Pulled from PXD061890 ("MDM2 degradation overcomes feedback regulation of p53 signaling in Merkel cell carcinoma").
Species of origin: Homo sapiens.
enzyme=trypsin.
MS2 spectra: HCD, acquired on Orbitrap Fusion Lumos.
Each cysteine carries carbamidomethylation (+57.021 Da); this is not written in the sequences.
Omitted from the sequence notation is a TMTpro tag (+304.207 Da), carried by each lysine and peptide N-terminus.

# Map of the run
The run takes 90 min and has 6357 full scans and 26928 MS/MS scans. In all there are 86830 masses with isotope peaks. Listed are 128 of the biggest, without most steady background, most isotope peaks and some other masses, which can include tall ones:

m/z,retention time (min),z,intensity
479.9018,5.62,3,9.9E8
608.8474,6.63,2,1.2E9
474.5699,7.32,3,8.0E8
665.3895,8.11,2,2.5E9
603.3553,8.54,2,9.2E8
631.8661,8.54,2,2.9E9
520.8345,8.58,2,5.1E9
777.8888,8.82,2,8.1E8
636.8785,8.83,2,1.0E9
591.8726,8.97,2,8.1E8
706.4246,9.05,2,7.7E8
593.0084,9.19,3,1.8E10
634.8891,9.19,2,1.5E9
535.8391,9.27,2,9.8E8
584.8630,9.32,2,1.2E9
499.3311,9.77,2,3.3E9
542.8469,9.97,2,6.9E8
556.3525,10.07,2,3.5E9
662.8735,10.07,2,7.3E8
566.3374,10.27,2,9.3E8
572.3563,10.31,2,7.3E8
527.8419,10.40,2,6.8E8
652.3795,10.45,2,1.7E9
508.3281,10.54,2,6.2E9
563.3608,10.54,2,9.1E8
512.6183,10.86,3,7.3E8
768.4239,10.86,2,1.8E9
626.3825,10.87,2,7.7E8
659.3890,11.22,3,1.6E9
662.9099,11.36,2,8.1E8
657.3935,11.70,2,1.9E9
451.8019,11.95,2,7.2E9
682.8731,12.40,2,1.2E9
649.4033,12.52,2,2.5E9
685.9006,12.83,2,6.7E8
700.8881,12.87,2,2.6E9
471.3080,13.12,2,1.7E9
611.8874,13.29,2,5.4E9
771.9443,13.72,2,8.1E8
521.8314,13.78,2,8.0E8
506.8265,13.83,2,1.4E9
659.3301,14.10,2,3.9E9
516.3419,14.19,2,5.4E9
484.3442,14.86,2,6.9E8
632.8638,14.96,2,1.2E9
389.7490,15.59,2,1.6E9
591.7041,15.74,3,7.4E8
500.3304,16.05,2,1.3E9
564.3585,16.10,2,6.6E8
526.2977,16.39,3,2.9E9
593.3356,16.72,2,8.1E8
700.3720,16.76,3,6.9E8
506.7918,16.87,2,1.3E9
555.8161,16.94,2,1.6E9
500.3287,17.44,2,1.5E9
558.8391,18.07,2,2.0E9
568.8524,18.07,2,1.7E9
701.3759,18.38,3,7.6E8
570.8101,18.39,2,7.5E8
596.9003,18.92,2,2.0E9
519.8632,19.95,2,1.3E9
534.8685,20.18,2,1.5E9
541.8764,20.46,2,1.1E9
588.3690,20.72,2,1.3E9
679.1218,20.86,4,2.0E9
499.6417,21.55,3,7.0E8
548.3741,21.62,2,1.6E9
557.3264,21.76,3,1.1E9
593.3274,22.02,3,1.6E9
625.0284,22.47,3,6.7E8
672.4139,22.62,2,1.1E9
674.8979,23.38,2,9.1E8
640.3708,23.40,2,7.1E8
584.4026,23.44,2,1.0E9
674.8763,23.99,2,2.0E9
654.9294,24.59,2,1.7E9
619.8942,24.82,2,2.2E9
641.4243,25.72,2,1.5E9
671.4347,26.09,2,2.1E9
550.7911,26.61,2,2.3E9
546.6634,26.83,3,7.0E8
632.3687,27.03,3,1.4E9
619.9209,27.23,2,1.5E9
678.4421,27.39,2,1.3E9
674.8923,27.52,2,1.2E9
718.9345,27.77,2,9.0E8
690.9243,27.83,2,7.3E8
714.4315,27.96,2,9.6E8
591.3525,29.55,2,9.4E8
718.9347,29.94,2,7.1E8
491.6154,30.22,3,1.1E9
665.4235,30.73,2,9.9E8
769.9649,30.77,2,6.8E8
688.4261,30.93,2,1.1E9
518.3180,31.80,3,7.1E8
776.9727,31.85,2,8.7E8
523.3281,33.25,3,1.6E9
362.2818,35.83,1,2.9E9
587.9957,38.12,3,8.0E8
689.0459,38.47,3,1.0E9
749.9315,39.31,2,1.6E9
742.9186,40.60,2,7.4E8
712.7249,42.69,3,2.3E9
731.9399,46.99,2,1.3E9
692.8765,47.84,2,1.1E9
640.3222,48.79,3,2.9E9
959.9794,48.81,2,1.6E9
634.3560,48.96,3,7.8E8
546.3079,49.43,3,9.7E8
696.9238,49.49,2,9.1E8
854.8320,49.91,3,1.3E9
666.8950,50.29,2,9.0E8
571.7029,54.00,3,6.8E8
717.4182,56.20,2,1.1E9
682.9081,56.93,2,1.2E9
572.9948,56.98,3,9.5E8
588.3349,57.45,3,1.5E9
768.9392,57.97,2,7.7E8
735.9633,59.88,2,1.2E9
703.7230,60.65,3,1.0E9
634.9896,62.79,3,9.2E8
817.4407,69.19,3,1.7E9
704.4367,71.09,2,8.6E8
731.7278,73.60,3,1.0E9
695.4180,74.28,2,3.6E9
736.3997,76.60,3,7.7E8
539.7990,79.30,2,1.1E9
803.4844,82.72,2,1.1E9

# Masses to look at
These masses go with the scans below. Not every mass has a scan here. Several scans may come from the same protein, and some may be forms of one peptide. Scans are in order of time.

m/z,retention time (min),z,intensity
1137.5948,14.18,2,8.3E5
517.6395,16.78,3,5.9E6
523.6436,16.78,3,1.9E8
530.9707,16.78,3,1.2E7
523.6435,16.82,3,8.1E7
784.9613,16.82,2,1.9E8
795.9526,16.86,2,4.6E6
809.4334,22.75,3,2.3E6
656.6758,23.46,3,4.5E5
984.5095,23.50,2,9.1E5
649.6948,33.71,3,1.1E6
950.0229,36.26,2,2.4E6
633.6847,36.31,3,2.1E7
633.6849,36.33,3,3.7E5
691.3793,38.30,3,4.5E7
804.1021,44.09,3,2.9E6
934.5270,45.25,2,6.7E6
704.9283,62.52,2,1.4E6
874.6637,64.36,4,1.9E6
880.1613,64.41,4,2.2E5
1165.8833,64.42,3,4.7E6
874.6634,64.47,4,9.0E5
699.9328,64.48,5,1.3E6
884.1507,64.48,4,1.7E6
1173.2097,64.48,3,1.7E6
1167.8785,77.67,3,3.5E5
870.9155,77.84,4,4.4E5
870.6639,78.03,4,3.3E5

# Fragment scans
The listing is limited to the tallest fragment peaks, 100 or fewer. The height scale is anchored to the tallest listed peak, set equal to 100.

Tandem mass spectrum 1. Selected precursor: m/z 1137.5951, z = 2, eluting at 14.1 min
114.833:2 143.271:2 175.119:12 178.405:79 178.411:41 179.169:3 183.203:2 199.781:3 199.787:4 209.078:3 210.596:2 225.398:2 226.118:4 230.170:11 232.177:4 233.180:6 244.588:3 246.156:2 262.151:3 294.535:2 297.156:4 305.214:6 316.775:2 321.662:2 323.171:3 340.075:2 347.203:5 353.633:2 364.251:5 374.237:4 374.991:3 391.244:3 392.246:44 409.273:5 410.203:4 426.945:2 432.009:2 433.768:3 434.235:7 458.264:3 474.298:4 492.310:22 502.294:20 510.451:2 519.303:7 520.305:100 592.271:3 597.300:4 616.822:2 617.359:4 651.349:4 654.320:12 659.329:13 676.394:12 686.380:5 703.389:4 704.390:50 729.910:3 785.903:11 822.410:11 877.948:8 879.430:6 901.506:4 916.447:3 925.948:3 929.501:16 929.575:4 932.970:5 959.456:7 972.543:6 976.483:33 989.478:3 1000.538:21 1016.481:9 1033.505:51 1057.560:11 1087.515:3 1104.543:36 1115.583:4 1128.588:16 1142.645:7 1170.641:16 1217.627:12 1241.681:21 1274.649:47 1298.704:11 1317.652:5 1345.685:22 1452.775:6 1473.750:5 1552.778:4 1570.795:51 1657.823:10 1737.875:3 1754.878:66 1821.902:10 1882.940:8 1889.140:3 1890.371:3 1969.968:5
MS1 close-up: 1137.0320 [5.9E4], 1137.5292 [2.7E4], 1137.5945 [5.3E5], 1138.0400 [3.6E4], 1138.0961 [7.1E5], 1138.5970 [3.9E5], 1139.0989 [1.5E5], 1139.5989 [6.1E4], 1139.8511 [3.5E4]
Match: SQPSPQAGLAGPGPAGYSTAR
Conf.: 99%
From: Synaptojanin-1 (SYNJ1, O43426)
Ion assignments:
520.305,b2
1754.878,y19
1570.795,y17
1033.505,y11
704.390,b4
1274.649,y14
392.246,b1
1104.543,y12
976.483,y10
492.310,a2
1345.685,y15
1241.681,b10
1000.538,b7
502.294,b2-18
929.501,b6
1170.641,b9
1128.588,precursor-18^2
1217.627,y13
676.394,a4
654.320,y6
175.119,y1
1057.560,b8
785.903,y17^2
822.410,y8
1298.704,b11
1657.823,y18
1016.481,y11-17
1882.940,y20
877.948,y19^2
959.456,y10-17
1142.645,a9
434.235,y4
305.214,cleaved tag
879.430,y9
1452.775,b13
972.543,a7
932.970,y20-18^2
364.251,a1
686.380,b4-18
1473.750,y16
347.203,y3
226.118,internal QP
617.359,b3
901.506,a6
597.300,y5
1552.778,y17-18
410.203,internal QPSP
297.156,internal PQA
1087.515,y12-17
323.171,internal PGPA
246.156,y2

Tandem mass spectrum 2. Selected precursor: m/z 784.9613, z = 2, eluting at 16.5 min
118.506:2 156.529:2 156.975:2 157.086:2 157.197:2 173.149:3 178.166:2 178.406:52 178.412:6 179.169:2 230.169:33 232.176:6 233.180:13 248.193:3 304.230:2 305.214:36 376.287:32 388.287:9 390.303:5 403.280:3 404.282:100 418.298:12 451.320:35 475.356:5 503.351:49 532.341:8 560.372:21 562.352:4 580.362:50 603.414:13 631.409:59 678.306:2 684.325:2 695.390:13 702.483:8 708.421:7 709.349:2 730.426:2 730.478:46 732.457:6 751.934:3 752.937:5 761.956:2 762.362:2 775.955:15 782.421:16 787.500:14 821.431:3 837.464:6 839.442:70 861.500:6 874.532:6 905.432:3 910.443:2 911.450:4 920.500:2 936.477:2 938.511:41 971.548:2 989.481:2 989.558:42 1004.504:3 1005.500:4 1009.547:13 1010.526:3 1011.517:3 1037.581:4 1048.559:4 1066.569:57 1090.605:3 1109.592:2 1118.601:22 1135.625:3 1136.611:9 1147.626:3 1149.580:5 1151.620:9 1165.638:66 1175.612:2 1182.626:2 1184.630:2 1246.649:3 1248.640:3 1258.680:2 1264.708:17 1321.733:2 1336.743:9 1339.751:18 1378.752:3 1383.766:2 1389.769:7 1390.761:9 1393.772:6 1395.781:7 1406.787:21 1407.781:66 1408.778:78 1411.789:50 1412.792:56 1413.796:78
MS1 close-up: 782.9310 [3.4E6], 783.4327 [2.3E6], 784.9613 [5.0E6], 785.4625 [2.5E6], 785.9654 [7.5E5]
Match: VVGAVGSDEK
Conf.: 99%
From: Prostaglandin reductase 1 (PTGR1, Q14914)
Ion assignments:
404.282,b1
839.442,y5
1165.638,y9
631.409,b4
1066.569,y8
580.362,y2
503.351,b2
730.478,b5
989.558,b8
938.511,y6
305.214,cleaved tag
451.320,y1
376.287,a1
1118.601,b9
560.372,b3
782.421,y4
775.955,precursor-18^2
787.500,b6
1009.547,y7
695.390,y3
603.414,a4
702.483,a5
874.532,b7
475.356,a2
1048.559,y8-18
562.352,y2-18
1147.626,y9-18
821.431,y5-18
1090.605,a9
920.500,y6-18
971.548,b8-18

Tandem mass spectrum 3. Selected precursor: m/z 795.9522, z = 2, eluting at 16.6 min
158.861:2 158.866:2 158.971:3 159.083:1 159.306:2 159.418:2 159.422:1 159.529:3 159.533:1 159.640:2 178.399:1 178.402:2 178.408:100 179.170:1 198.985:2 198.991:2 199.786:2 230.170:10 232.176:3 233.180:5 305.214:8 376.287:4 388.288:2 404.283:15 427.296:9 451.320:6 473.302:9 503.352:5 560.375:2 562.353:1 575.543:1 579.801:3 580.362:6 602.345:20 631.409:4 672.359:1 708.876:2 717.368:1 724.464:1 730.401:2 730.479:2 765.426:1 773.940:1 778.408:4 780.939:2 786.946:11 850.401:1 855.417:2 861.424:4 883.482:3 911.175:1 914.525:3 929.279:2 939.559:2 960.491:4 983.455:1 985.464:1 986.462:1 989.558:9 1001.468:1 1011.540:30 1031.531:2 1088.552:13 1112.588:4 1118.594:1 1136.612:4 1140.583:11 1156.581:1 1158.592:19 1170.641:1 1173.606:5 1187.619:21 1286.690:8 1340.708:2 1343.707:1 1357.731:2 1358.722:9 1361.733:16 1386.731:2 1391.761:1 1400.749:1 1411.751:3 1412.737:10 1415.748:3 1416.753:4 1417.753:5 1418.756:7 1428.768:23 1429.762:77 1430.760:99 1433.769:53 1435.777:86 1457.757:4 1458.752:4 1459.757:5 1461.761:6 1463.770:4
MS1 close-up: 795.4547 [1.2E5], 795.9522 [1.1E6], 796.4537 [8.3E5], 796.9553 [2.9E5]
Relative to scan 2, this peptide measures about 21.98 Da heavier. Shared peaks include scan 2's b1, b2, b3, b4, b5, y1 and y2. Shifted by that mass: scan 2's b8 to 1011.540, b9 to 1140.583, y3 to 717.368, y5 to 861.424, y6 to 960.491.
Match: VVGAVGSDEK plus a sodium ion in place of a proton (+21.982 Da), site not determined
Conf.: 90%
From: Prostaglandin reductase 1 (PTGR1, Q14914)
Ion assignments:
1011.540,b8
1187.619,y9
404.283,b1
1088.552,y8
1140.583,b9
786.946,precursor-18^2
305.214,cleaved tag
451.320,y1
580.362,y2
503.352,b2
376.287,a1
1112.588,a9
631.409,b4
960.491,y6
861.424,y5
730.479,b5
1031.531,y7
560.375,b3
717.368,y3
562.353,y2-18

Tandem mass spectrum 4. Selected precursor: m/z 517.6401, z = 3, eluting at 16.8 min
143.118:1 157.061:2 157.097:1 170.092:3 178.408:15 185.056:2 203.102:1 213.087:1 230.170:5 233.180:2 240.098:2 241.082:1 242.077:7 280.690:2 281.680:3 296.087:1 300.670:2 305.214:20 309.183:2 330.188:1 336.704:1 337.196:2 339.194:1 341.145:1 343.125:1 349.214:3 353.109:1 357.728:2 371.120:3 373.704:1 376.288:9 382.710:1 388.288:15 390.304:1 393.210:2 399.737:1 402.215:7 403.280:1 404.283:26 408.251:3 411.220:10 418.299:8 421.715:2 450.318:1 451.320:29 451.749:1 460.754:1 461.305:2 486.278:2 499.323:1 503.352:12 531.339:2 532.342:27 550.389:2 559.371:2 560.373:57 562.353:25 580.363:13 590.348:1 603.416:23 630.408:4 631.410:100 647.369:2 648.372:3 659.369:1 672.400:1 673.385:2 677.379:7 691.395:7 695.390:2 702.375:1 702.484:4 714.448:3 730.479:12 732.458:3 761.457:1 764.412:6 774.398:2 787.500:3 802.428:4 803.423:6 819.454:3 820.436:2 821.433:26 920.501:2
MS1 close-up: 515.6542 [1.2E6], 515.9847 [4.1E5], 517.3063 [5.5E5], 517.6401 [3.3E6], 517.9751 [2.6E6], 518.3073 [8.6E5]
Relative to scan 2, the neutral mass is about 18.01 Da lighter. Recurring here: scan 2's b1, b2, b3, b4, b5, b6, y1 and y2. Shifted by that mass: scan 2's y3 to 677.379, y4 to 764.412, y5 to 821.433, y6 to 920.501.
Match: VVGAVGSD[-18.0106]EK
Conf.: 80%
Alternative assignments: VVGAVGS[-18.0106]DEK (10%)
From: Prostaglandin reductase 1 (PTGR1, Q14914)
Ion assignments, taking the likeliest candidate:
631.410,b4
560.373,b3
451.320,y1
821.433,y5
404.283,b1
562.353,y2-18
603.416,a4
305.214,cleaved tag
580.363,y2
730.479,b5
503.352,b2
411.220,y5^2
376.288,a1
242.077,internal GSD[-18.0106]
402.215,y5-18^2
677.379,y3
803.423,y5-18
764.412,y4
702.484,a5
787.500,b6
371.120,internal GSD[-18.0106]E
281.680,y2-18^2
920.501,y6
185.056,internal SD[-18.0106]
157.061,internal SD[-18.0106]-28
341.145,internal VGSD[-18.0106]
460.754,y6^2
339.194,y3^2
382.710,y4^2
659.369,y3-18
373.704,y4-18^2
330.188,y3-18^2
157.097,internal VG
451.749,y6-18^2

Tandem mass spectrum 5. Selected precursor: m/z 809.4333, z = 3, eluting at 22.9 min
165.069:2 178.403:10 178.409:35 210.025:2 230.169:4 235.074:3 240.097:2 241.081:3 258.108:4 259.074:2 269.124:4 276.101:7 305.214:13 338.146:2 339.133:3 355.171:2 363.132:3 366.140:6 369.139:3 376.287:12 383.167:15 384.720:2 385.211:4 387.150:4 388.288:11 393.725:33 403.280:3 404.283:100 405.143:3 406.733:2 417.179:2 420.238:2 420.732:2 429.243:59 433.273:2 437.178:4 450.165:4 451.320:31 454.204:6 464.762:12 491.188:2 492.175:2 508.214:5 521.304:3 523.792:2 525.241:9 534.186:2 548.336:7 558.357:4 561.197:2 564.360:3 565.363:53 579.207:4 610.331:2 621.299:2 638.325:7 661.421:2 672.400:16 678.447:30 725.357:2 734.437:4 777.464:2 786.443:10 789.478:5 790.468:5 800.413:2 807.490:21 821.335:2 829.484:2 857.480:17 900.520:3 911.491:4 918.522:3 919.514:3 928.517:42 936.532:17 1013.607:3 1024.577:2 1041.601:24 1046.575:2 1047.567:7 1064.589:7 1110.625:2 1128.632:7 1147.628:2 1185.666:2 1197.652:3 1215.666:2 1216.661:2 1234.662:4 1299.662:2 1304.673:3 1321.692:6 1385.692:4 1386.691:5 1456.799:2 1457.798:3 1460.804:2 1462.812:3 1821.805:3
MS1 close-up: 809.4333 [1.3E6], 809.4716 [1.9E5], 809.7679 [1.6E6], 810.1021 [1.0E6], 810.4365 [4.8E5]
Match: VPGNNAAISSM[+15.9949]QEELNK
Conf.: 99%
From: Rho GTPase-activating protein 21 (ARHGAP21, Q5T5U3)
Ion assignments:
404.283,b1
565.363,y2
928.517,b7
451.320,y1
678.447,y3
1041.601,b8
807.490,y4
936.532,y5
857.480,b6
672.400,b4
383.167,internal PGNN
305.214,cleaved tag
376.287,a1
786.443,b5
525.241,internal PGNNAA
548.336,y2-17
1128.632,b9
1064.589,y6
1047.567,y6-17
276.101,internal M[+15.9949]Q
454.204,internal PGNNA
1321.692,y9-64
1386.691,y9 iso1
789.478,y4-18
790.468,y4-17
258.108,internal QE
558.357,b3
450.165,internal SSM[+15.9949]Q
1385.692,y9
269.124,internal PGN
1234.662,y8-64
387.150,internal QEE
911.491,b7-17
405.143,internal M[+15.9949]QE
363.132,internal SM[+15.9949]Q
1013.607,a8
918.522,y5-18
900.520,a7
1197.652,b10-18
235.074,internal SM[+15.9949]
919.514,y5-17
369.139,internal QEE-18
661.421,y3-17
1216.661,b10 iso1
1110.625,b9-18
1046.575,y6-18
1215.666,b10
240.097,internal QE-18
1147.628,y7-64
523.792,y6-18^2
829.484,a6
492.175,internal SM[+15.9949]QE
534.186,internal M[+15.9949]QEE
1024.577,b8-17

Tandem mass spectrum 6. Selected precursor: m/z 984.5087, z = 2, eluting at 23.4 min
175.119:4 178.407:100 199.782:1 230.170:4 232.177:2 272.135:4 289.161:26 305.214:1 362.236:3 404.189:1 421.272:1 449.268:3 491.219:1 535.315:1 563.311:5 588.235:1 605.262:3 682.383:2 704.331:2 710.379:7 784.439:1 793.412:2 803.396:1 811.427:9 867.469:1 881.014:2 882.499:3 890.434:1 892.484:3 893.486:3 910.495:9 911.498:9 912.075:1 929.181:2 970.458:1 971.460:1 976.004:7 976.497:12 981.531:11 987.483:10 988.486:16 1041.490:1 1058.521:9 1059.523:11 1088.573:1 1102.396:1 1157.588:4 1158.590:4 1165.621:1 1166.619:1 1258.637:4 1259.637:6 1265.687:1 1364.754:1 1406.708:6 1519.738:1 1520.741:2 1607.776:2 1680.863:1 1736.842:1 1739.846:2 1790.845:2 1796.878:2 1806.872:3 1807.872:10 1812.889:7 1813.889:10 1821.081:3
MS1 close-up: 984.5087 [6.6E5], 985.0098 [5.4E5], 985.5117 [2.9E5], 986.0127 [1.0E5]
Match: GSNFTVAPSVVNSDNR
Conf.: 99%
From: Rho GTPase-activating protein 21 (ARHGAP21, Q5T5U3)
Ion assignments:
289.161,y2
981.531,b7
1059.523,y10 iso1
987.483,y9
911.498,b6 iso1
1058.521,y10
910.495,b6
811.427,b5
710.379,b4
1259.637,y12 iso1
563.311,b3
1158.590,y11 iso1
1157.588,y11
1258.637,y12
272.135,y2-17
175.119,y1
362.236,b1
893.486,b6-18 iso1
882.499,a6
892.484,b6-18
449.268,b2
605.262,y5
682.383,a4
704.331,y6
793.412,b5-18
1166.619,b9 iso1
971.460,y9-17 iso1
588.235,y5-17
890.434,y8
421.272,a2
305.214,cleaved tag
1519.738,y14
491.219,y4
970.458,y9-17
803.396,y7
535.315,a3
404.189,y3
1165.621,b9
1041.490,y10-17

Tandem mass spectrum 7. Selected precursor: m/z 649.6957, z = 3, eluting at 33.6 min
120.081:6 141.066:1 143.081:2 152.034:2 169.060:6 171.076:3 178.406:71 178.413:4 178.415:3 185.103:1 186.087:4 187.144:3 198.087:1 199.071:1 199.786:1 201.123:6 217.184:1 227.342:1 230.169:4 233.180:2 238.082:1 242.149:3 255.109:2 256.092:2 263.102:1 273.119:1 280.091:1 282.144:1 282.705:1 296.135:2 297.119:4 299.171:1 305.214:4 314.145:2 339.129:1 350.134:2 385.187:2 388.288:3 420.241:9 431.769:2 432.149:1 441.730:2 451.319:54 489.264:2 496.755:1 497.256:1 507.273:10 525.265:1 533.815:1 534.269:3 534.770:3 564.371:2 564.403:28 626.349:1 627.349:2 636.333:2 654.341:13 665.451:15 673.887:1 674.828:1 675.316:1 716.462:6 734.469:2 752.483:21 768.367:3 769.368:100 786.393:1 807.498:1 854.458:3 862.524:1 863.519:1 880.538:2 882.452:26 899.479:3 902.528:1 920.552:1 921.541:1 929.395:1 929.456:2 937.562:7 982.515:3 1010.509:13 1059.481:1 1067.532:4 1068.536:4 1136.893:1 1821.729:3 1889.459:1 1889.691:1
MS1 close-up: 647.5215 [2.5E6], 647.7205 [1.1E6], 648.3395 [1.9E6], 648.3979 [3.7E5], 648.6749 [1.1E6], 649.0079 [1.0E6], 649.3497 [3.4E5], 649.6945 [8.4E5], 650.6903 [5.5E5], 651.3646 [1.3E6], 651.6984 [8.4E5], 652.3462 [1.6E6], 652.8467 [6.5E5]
Match: DSFDLQGQSTLK
Conf.: 99%
From: Synaptojanin-1 (SYNJ1, O43426)
Ion assignments:
769.368,b4
451.319,y1
564.403,y2
882.452,b5
752.483,y4
665.451,y3
654.341,b3
1010.509,b6
507.273,b2
420.241,b1
937.562,y6
120.081,Imm-F
1068.536,b7 iso1
186.087,internal QG
1067.532,b7
305.214,cleaved tag
242.149,internal LQ
982.515,a6
854.458,a5
431.769,y5-18^2
350.134,internal SFD
636.333,b3-18
880.538,y5
489.264,b2-18
734.469,y4-18
314.145,internal QGQ
255.109,internal GQS-18
282.705,y2^2
273.119,internal GQS
626.349,a3
263.102,internal FD
863.519,y5-17
299.171,internal LQG
862.524,y5-18

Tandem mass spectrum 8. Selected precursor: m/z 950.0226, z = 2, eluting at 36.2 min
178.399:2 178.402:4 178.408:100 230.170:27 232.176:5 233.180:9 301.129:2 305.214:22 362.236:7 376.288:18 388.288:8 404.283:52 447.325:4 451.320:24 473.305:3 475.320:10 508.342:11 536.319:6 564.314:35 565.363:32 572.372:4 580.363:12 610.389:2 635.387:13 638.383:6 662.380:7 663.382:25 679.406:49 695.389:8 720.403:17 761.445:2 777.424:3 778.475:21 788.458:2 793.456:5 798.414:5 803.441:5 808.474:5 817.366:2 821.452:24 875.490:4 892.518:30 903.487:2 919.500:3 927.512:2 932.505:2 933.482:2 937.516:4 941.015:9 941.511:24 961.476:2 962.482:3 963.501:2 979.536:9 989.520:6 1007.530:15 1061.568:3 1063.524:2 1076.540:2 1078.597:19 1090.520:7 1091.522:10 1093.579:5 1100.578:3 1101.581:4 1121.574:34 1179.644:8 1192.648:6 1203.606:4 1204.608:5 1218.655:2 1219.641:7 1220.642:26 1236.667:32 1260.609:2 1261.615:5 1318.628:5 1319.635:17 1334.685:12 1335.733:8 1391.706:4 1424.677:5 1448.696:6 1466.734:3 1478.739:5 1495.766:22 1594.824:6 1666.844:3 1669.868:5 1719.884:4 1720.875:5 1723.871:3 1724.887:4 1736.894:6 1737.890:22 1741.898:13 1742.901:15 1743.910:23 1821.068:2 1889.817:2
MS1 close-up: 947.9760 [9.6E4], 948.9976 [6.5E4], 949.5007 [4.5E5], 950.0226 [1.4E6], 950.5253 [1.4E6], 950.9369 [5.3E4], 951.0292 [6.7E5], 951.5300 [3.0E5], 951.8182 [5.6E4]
Match: VCVGTWNVNGGK
Conf.: 99%
From: Synaptojanin-1 (SYNJ1, O43426)
Ion assignments:
404.283,b1
679.406,y4
564.314,b2
1121.574,b7
1236.667,y9
565.363,y3
892.518,y6
1220.642,b8
663.382,b3
821.452,b5
451.320,y1
941.511,precursor-17^2
305.214,cleaved tag
1495.766,y11
778.475,y5
1078.597,y7
376.288,a1
720.403,b4
1007.530,b6
635.387,a3
1334.685,b9
508.342,y2
941.015,precursor-18^2
979.536,a6
1335.733,y10
1179.644,y8
1219.641,y9-17
662.380,y4-17
536.319,a2
1192.648,a8
989.520,b6-18
793.456,a5
1093.579,a7
803.441,b5-18
1478.739,y11-17
1204.608,b8-17 iso1
1391.706,b10
875.490,y6-17
1203.606,b8-17
1061.568,y7-17
1218.655,y9-18
761.445,y5-17
301.129,internal WN

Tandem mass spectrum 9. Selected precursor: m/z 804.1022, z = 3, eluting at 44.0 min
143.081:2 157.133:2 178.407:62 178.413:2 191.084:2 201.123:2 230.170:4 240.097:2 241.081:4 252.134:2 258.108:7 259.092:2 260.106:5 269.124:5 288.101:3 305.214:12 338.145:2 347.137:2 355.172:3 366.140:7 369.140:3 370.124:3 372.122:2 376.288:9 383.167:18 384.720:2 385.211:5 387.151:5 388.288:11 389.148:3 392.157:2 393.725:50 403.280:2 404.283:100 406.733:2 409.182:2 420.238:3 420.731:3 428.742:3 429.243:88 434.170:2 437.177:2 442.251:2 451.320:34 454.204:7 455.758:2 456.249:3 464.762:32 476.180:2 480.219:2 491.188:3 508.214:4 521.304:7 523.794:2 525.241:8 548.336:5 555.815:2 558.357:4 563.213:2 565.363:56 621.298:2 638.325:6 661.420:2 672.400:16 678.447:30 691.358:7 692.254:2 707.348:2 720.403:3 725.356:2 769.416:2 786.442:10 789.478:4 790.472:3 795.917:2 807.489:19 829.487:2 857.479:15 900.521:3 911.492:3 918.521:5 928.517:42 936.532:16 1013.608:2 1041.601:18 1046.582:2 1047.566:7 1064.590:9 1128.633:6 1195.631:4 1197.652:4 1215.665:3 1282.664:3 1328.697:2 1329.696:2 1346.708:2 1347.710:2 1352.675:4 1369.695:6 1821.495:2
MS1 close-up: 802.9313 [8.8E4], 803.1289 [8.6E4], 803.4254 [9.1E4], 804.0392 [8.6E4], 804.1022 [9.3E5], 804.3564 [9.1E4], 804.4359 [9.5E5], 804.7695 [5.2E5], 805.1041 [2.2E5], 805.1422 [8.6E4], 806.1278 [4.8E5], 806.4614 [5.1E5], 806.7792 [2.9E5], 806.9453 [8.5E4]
Compared with scan 5, this peptide measures about 15.99 Da lighter. Shared peaks include that scan's b9, b10, y1, y2, y3, y4, y5 and y6. Moved by the same mass: scan 5's y9 to 1369.695.
Match: VPGNNAAISSMQEELNK
Conf.: 99%
From: Rho GTPase-activating protein 21 (ARHGAP21, Q5T5U3)
Ion assignments:
404.283,b1
565.363,y2
928.517,b7
451.320,y1
678.447,y3
807.489,y4
383.167,internal PGNN
1041.601,b8
936.532,y5
672.400,b4
857.479,b6
305.214,cleaved tag
786.442,b5
1064.590,y6
376.288,a1
525.241,internal PGNNAA
258.108,internal QE
454.204,internal PGNNA
1047.566,y6-17
1369.695,y9
1128.633,b9
387.151,internal QEE
260.106,internal MQ
269.124,internal PGN
548.336,y2-17
918.521,y5-18
1197.652,b10-18
558.357,b3
789.478,y4-18
241.081,internal EE-18
1352.675,y9-17
1195.631,y7
911.492,b7-17
389.148,internal MQE
1282.664,y8
1215.665,b10
900.521,a7
369.140,internal QEE-18
434.170,internal SSMQ
661.420,y3-17
240.097,internal QE-18
347.137,internal SMQ
829.487,a6
1329.696,b11-18 iso1
769.416,b5-17
523.794,y6-18^2
476.180,internal SMQE
259.092,internal EE
1328.697,b11-18
143.081,internal AA
1046.582,y6-18
201.123,internal IS
1347.710,b11 iso1
1013.608,a8
1346.708,b11

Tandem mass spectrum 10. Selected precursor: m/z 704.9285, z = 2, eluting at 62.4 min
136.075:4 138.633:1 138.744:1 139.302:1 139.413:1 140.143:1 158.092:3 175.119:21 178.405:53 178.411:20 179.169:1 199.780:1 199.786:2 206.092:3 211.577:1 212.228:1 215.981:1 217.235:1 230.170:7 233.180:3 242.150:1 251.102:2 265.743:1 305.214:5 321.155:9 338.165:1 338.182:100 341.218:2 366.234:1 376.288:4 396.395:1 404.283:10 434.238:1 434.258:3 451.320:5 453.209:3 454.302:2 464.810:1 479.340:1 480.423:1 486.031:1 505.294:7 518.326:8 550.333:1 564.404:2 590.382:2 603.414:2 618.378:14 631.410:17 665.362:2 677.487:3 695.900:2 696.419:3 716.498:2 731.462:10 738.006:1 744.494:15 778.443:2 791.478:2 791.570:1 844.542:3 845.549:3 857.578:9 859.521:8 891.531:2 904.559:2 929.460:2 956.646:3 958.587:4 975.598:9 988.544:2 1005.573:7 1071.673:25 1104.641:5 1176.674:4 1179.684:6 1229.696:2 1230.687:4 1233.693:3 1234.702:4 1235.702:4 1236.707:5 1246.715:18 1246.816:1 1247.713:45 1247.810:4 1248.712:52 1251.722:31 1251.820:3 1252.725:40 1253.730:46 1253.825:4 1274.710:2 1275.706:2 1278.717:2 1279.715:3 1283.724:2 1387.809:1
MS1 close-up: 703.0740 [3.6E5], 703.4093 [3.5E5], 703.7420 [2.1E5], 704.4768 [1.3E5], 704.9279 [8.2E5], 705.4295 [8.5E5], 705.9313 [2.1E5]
Match: VNLLLVDYR
Conf.: 99%
From: Protein ABHD13 (ABHD13, Q7L211)
Ion assignments:
338.182,y2
1071.673,b7
175.119,y1
631.410,b3
744.494,b4
404.283,b1
321.155,y2-17
857.578,b5
518.326,b2
1005.573,y8
305.214,cleaved tag
376.288,a1
136.075,Imm-Y
956.646,b6
158.092,y1-17
696.419,precursor-17^2
453.209,y3
603.414,a3
454.302,internal NLLL
988.544,y8-17
891.531,y7
341.218,internal NLL
665.362,y5
778.443,y6
716.498,a4
Likely co-fragmented peptide: AELILLK, charge 2, m/z 704.47; its peaks: y1 451.320, b2 505.294, y2 564.404, b3 618.378, y3 677.487, b4 731.462, b5 844.542

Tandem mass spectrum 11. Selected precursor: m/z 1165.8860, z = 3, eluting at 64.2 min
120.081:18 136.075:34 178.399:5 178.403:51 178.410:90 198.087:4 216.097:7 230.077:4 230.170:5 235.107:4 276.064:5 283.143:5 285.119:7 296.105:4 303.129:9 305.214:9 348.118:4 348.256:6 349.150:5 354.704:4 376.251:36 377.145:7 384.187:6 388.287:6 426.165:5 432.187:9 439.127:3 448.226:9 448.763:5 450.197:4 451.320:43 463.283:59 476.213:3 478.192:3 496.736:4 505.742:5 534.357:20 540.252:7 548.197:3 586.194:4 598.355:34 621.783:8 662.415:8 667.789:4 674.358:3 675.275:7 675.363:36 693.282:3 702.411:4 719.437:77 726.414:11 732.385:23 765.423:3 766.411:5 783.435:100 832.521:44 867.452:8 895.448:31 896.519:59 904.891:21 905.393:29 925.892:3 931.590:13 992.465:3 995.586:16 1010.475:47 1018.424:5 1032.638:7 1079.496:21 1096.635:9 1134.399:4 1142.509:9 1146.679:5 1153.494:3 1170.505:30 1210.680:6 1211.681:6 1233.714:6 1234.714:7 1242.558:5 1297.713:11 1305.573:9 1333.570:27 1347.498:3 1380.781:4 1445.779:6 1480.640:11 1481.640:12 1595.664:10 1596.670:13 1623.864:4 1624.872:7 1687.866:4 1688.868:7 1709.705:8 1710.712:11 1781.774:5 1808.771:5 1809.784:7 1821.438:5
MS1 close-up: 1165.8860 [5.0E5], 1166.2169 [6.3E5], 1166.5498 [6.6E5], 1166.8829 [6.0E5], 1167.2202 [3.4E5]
Match: ASPDGYDCYFDNVGGEFSNTVIGQM[+15.9949]K
Conf.: 99%
From: Prostaglandin reductase 1 (PTGR1, Q14914)
Ion assignments:
783.435,y4
719.437,y4-64
463.283,b2
896.519,y5
1010.475,b7
832.521,y5-64
451.320,y1
675.363,b4
376.251,b1
598.355,y2
136.075,Imm-Y
895.448,b6
1170.505,b8
1333.570,b9
732.385,b5
534.357,y2-64
120.081,Imm-F
995.586,y6
1596.670,b11 iso1
931.590,y6-64
1481.640,b10 iso1
1297.713,y9
726.414,y3
1480.640,b10
1710.712,b12 iso1
1595.664,b11
1305.573,a9
305.214,cleaved tag
1096.635,y7
303.129,internal SNT
1142.509,a8
867.452,a6
662.415,y3-64
1709.705,b12
216.097,internal NT
1032.638,y7-64
377.145,internal FDN
1234.714,y9-64 iso1
1688.868,y13 iso1
285.119,internal SNT-18
1809.784,b13 iso1
1624.872,y13-64 iso1
1211.681,y8 iso1
1233.714,y9-64
348.256,a1
1210.680,y8
1146.679,y8-64
426.165,internal YFD
1808.771,b13
766.411,y4-17
448.763,y5^2
349.150,internal FSN
276.064,internal DC
198.087,internal NT-18
1623.864,y13-64
1687.866,y13
1380.781,y10-64
450.197,internal FSNT
586.194,internal DCYF
235.107,internal FS
230.077,internal DN
765.423,y4-18
439.127,internal YDC
548.197,internal PDGYD
478.192,internal EFSN
476.213,internal FDNV
992.465,b7-18

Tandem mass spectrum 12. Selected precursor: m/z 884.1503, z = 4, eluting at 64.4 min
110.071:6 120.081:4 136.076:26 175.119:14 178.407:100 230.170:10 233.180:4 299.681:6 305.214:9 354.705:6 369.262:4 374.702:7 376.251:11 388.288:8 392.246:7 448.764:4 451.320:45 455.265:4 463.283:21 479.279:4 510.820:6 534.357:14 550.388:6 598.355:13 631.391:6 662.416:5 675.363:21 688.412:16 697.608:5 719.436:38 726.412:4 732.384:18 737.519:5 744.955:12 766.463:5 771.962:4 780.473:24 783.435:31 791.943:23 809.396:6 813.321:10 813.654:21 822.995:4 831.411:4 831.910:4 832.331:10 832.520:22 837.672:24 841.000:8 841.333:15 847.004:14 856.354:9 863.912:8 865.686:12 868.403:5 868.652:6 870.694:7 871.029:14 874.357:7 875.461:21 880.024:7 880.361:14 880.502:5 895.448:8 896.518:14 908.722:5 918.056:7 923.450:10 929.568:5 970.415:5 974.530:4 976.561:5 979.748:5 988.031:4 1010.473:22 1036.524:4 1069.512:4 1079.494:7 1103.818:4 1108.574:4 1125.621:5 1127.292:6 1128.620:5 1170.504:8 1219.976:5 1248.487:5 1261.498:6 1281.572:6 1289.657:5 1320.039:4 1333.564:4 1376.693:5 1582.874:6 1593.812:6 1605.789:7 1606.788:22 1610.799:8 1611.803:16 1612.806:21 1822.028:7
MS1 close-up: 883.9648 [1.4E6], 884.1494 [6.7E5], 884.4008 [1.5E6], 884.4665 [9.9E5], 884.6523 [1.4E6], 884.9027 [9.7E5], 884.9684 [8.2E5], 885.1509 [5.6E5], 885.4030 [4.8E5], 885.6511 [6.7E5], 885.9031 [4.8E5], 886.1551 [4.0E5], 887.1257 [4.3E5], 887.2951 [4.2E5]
Compared with scan 11, the neutral mass is about 37.94 Da heavier. The peaks in common include scan 11's b8, b9, y1, y2, y3, y4, y5 and y5^2.
Match: ASPDGYDCYFDNVGGEFSNTVIGQM[+15.9949]K + a potassium ion in place of a proton (+37.956 Da) (site open)
Conf.: 90%
From: Prostaglandin reductase 1 (PTGR1, Q14914)
Ion assignments:
451.320,y1
719.436,y4-64
783.435,y4
136.076,Imm-Y
832.520,y5-64
1010.473,b7
463.283,b2
675.363,b4
732.384,b5
896.518,y5
534.357,y2-64
598.355,y2
376.251,b1
305.214,cleaved tag
1170.504,b8
895.448,b6
299.681,y2^2
662.416,y3-64
726.412,y3
120.081,Imm-F
1333.564,b9
448.764,y5^2

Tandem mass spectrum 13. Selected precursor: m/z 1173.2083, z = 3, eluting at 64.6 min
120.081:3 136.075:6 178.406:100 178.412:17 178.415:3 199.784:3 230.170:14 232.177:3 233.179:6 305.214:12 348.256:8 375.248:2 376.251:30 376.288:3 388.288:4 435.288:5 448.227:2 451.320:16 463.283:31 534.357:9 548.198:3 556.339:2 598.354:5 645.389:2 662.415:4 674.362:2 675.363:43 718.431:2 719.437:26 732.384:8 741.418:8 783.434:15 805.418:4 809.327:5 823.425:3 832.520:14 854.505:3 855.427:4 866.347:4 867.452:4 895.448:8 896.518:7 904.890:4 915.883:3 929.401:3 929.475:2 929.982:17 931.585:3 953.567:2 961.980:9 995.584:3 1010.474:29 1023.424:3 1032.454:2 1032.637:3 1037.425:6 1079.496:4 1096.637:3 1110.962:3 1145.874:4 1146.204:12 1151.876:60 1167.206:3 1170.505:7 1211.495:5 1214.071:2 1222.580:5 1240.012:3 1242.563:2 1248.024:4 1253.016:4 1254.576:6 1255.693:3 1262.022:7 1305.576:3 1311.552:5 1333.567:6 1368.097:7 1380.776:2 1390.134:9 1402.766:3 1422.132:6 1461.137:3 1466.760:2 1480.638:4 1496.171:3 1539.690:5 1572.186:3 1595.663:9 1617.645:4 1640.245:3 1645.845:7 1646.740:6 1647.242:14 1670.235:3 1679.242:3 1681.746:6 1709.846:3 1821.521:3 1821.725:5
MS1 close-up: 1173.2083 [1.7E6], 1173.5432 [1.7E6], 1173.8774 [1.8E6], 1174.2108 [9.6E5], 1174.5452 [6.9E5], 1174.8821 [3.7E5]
Against scan 11, the neutral mass is about 21.97 Da heavier. Recurring here: scan 11's b10, b11, y1, y2, y4, y5, y6 and y7. Moved by the same mass: that scan's y13 to 1709.846.
Match: ASPDGYDCYFDNVGGEFSNTVIGQM[+15.9949]K with a sodium ion in place of a proton (+21.982 Da); the site is not settled
Conf.: 90%
From: Prostaglandin reductase 1 (PTGR1, Q14914)
Ion assignments:
1151.876,precursor-64^3
675.363,b4
463.283,b2
376.251,b1
1010.474,b7
719.437,y4-64
929.982,y15-64^2
451.320,y1
783.434,y4
832.520,y5-64
305.214,cleaved tag
1390.134,y22-64^2
534.357,y2-64
1595.663,b11
961.980,y15^2
348.256,a1
732.384,b5
895.448,b6
1645.845,y13-64
1170.505,b8
896.518,y5
1333.567,b9
136.075,Imm-Y
1422.132,y22^2
1254.576,y19^2
1222.580,y19-64^2
598.354,y2
435.288,a2
662.415,y3-64
855.427,y13^2
1480.638,b10
867.452,a6
1709.846,y13
1167.206,precursor-18^3
931.585,y6-64
823.425,y13-64^2
1305.576,a9
995.584,y6
548.198,internal PDGYD
1032.637,y7-64
1096.637,y7
120.081,Imm-F
1380.776,y10-64

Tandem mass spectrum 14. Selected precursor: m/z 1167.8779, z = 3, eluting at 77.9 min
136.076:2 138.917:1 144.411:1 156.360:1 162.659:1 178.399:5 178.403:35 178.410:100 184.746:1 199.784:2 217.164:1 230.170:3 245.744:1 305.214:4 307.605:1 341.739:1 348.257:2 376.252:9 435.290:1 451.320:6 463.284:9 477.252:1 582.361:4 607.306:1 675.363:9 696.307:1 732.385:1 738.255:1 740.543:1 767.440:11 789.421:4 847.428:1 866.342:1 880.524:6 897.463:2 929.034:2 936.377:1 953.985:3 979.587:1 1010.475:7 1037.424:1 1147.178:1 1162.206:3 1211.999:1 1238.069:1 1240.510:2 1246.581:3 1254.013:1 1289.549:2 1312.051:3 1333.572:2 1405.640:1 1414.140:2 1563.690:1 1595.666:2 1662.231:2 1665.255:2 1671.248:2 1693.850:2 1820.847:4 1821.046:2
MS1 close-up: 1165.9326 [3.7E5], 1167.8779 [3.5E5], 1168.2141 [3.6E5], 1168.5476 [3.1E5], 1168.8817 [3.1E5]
Against scan 13, this peptide measures about 15.99 Da lighter. Shared peaks include scan 13's b1, b2, b4, b5, b7, b9, b11 and y1. Shifted by that mass: that scan's y2 to 582.361, y4 to 767.440, y5 to 880.524, y6 to 979.587, y13 to 1693.850.
Match: ASPDGYDCYFDNVGGEFSNTVIGQMK with a sodium ion in place of a proton (+21.982 Da) (unlocalised)
Conf.: 90%
From: Prostaglandin reductase 1 (PTGR1, Q14914)
Ion assignments:
767.440,y4
675.363,b4
463.284,b2
376.252,b1
1010.475,b7
451.320,y1
880.524,y5
582.361,y2
305.214,cleaved tag
1162.206,precursor-17^3
953.985,y15^2
1246.581,y19^2
1333.572,b9
1693.850,y13
136.076,Imm-Y
1595.666,b11
1414.140,y22^2
348.257,a1
1238.069,y19-17^2
732.385,b5
847.428,y13^2
1563.690,y25^2
435.290,a2
979.587,y6

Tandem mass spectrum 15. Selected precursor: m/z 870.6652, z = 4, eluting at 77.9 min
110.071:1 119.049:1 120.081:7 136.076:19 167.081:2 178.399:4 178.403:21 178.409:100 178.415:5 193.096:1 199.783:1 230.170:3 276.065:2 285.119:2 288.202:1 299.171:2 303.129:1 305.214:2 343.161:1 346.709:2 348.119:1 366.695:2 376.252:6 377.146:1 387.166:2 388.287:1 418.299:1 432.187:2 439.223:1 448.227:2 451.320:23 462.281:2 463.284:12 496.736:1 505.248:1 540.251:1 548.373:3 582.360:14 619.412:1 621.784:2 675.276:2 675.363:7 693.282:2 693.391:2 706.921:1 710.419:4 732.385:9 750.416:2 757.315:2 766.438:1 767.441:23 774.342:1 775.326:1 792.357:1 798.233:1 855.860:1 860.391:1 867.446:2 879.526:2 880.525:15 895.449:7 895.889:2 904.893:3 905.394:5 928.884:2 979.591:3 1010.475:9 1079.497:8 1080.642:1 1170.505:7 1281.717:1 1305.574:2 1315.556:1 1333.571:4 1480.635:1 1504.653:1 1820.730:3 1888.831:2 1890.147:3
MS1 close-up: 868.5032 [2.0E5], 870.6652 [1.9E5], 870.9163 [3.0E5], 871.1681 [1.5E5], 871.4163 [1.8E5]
Relative to scan 11, this peptide measures about 16.00 Da lighter. Recurring here: scan 11's b4, b5, b6, b7, b8, b9, b10 and y1. Shifted by that mass: that scan's y2 to 582.360, y3 to 710.419, y4 to 767.441, y5 to 880.525, y6 to 979.591.
Match: ASPDGYDCYFDNVGGEFSNTVIGQMK
Conf.: 99%
From: Prostaglandin reductase 1 (PTGR1, Q14914)
Ion assignments:
767.441,y4
451.320,y1
136.076,Imm-Y
880.525,y5
582.360,y2
463.284,b2
732.385,b5
1010.475,b7
895.449,b6
1170.505,b8
120.081,Imm-F
675.363,b4
376.252,b1
1333.571,b9
710.419,y3
979.591,y6
285.119,internal SNT-18
305.214,cleaved tag
299.171,internal IGQ
276.065,internal DC
1305.574,a9
750.416,y4-17
693.391,y3-17
1080.642,y7
303.129,internal SNT
1281.717,y9
1315.556,b9-18
343.161,internal VGGE
377.146,internal FDN
1480.635,b10

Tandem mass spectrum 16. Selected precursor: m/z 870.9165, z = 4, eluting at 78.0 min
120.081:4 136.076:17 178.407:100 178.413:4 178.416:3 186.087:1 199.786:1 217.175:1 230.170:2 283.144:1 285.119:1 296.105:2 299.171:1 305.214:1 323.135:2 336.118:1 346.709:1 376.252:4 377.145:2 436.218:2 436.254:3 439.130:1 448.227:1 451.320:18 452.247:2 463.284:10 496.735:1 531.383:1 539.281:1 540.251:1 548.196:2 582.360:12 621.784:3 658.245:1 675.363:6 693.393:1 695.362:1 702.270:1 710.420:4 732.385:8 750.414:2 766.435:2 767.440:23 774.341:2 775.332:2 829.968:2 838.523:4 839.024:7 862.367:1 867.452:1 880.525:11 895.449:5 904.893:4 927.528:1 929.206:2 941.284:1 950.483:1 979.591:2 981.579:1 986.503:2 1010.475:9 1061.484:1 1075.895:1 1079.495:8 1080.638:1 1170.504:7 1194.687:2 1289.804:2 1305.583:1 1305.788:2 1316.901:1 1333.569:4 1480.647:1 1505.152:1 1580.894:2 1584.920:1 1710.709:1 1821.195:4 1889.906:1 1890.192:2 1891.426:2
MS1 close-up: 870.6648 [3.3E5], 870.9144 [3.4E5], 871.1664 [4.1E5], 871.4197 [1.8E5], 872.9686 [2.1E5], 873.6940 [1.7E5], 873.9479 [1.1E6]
Match: ASPDGYDCYFDNVGGEFSNTVIGQMK via the M+1 peak
Conf.: 99%
From: Prostaglandin reductase 1 (PTGR1, Q14914)
Ion assignments:
767.440,y4
451.320,y1
136.076,Imm-Y
582.360,y2
880.525,y5
463.284,b2
1010.475,b7
732.385,b5
1170.504,b8
675.363,b4
895.449,b6
376.252,b1
120.081,Imm-F
1333.569,b9
710.420,y3
1194.687,y8
548.196,internal PDGYD
979.591,y6
750.414,y4-17
377.145,internal FDN
867.452,a6
336.118,internal DGY
693.393,y3-17
1480.647,b10
1080.638,y7
1305.583,a9
305.214,cleaved tag
439.130,internal YDC
186.087,internal GQ
299.171,internal IGQ

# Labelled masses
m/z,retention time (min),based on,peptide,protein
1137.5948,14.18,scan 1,SQPSPQAGLAGPGPAGYSTAR,SYNJ1
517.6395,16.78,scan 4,VVGAVGSD[-18.0106]EK (site uncertain),PTGR1
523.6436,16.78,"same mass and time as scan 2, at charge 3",VVGAVGSDEK,PTGR1
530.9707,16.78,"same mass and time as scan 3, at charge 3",VVGAVGSDEK with a sodium ion in place of a proton (+21.982 Da); the site is not settled,PTGR1
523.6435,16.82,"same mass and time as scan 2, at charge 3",VVGAVGSDEK,PTGR1
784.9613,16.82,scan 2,VVGAVGSDEK,PTGR1
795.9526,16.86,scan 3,VVGAVGSDEK with a sodium ion in place of a proton (+21.982 Da); the site is not settled,PTGR1
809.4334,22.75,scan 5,VPGNNAAISSM[+15.9949]QEELNK,ARHGAP21
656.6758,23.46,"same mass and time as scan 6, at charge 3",GSNFTVAPSVVNSDNR,ARHGAP21
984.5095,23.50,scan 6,GSNFTVAPSVVNSDNR,ARHGAP21
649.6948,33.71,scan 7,DSFDLQGQSTLK,SYNJ1
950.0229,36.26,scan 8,VCVGTWNVNGGK,SYNJ1
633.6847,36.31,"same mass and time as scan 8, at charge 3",VCVGTWNVNGGK,SYNJ1
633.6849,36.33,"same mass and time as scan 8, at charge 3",VCVGTWNVNGGK,SYNJ1
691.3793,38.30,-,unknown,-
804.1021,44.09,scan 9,VPGNNAAISSMQEELNK,ARHGAP21
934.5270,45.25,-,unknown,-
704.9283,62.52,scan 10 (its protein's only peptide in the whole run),VNLLLVDYR,ABHD13 (rests on one peptide)
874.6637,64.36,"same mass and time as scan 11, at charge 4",ASPDGYDCYFDNVGGEFSNTVIGQM[+15.9949]K,PTGR1
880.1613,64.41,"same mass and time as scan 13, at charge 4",ASPDGYDCYFDNVGGEFSNTVIGQM[+15.9949]K with a sodium ion in place of a proton (+21.982 Da) (unlocalised),PTGR1
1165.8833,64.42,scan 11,ASPDGYDCYFDNVGGEFSNTVIGQM[+15.9949]K,PTGR1
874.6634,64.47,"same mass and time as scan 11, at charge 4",ASPDGYDCYFDNVGGEFSNTVIGQM[+15.9949]K,PTGR1
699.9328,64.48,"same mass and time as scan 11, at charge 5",ASPDGYDCYFDNVGGEFSNTVIGQM[+15.9949]K,PTGR1
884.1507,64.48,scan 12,"ASPDGYDCYFDNVGGEFSNTVIGQM[+15.9949]K and a potassium ion in place of a proton (+37.956 Da), position not fixed by the fragments",PTGR1
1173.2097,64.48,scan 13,"ASPDGYDCYFDNVGGEFSNTVIGQM[+15.9949]K and a sodium ion in place of a proton (+21.982 Da), position not fixed by the fragments",PTGR1
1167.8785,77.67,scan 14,ASPDGYDCYFDNVGGEFSNTVIGQMK with a sodium ion in place of a proton (+21.982 Da) (unlocalised),PTGR1
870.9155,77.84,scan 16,ASPDGYDCYFDNVGGEFSNTVIGQMK via the M+1 peak,PTGR1
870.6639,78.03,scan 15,ASPDGYDCYFDNVGGEFSNTVIGQMK,PTGR1

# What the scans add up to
- Scans 1, 7 and 8: 3 peptides of Synaptojanin-1 (SYNJ1, O43426). These scans cover residues 535-546, 1175-1195 and 1463-1474 of its 1573 residues.
- Scans 2, 3, 4, 11, 12, 13, 14, 15 and 16: 2 peptides of Prostaglandin reductase 1 (PTGR1, Q14914). These scans cover residues 169-178 and 206-231 of its 329 residues.
- Scans 5, 6 and 9: 2 peptides of Rho GTPase-activating protein 21 (ARHGAP21, Q5T5U3). These scans cover residues 555-570 and 1185-1201 of its 1958 residues.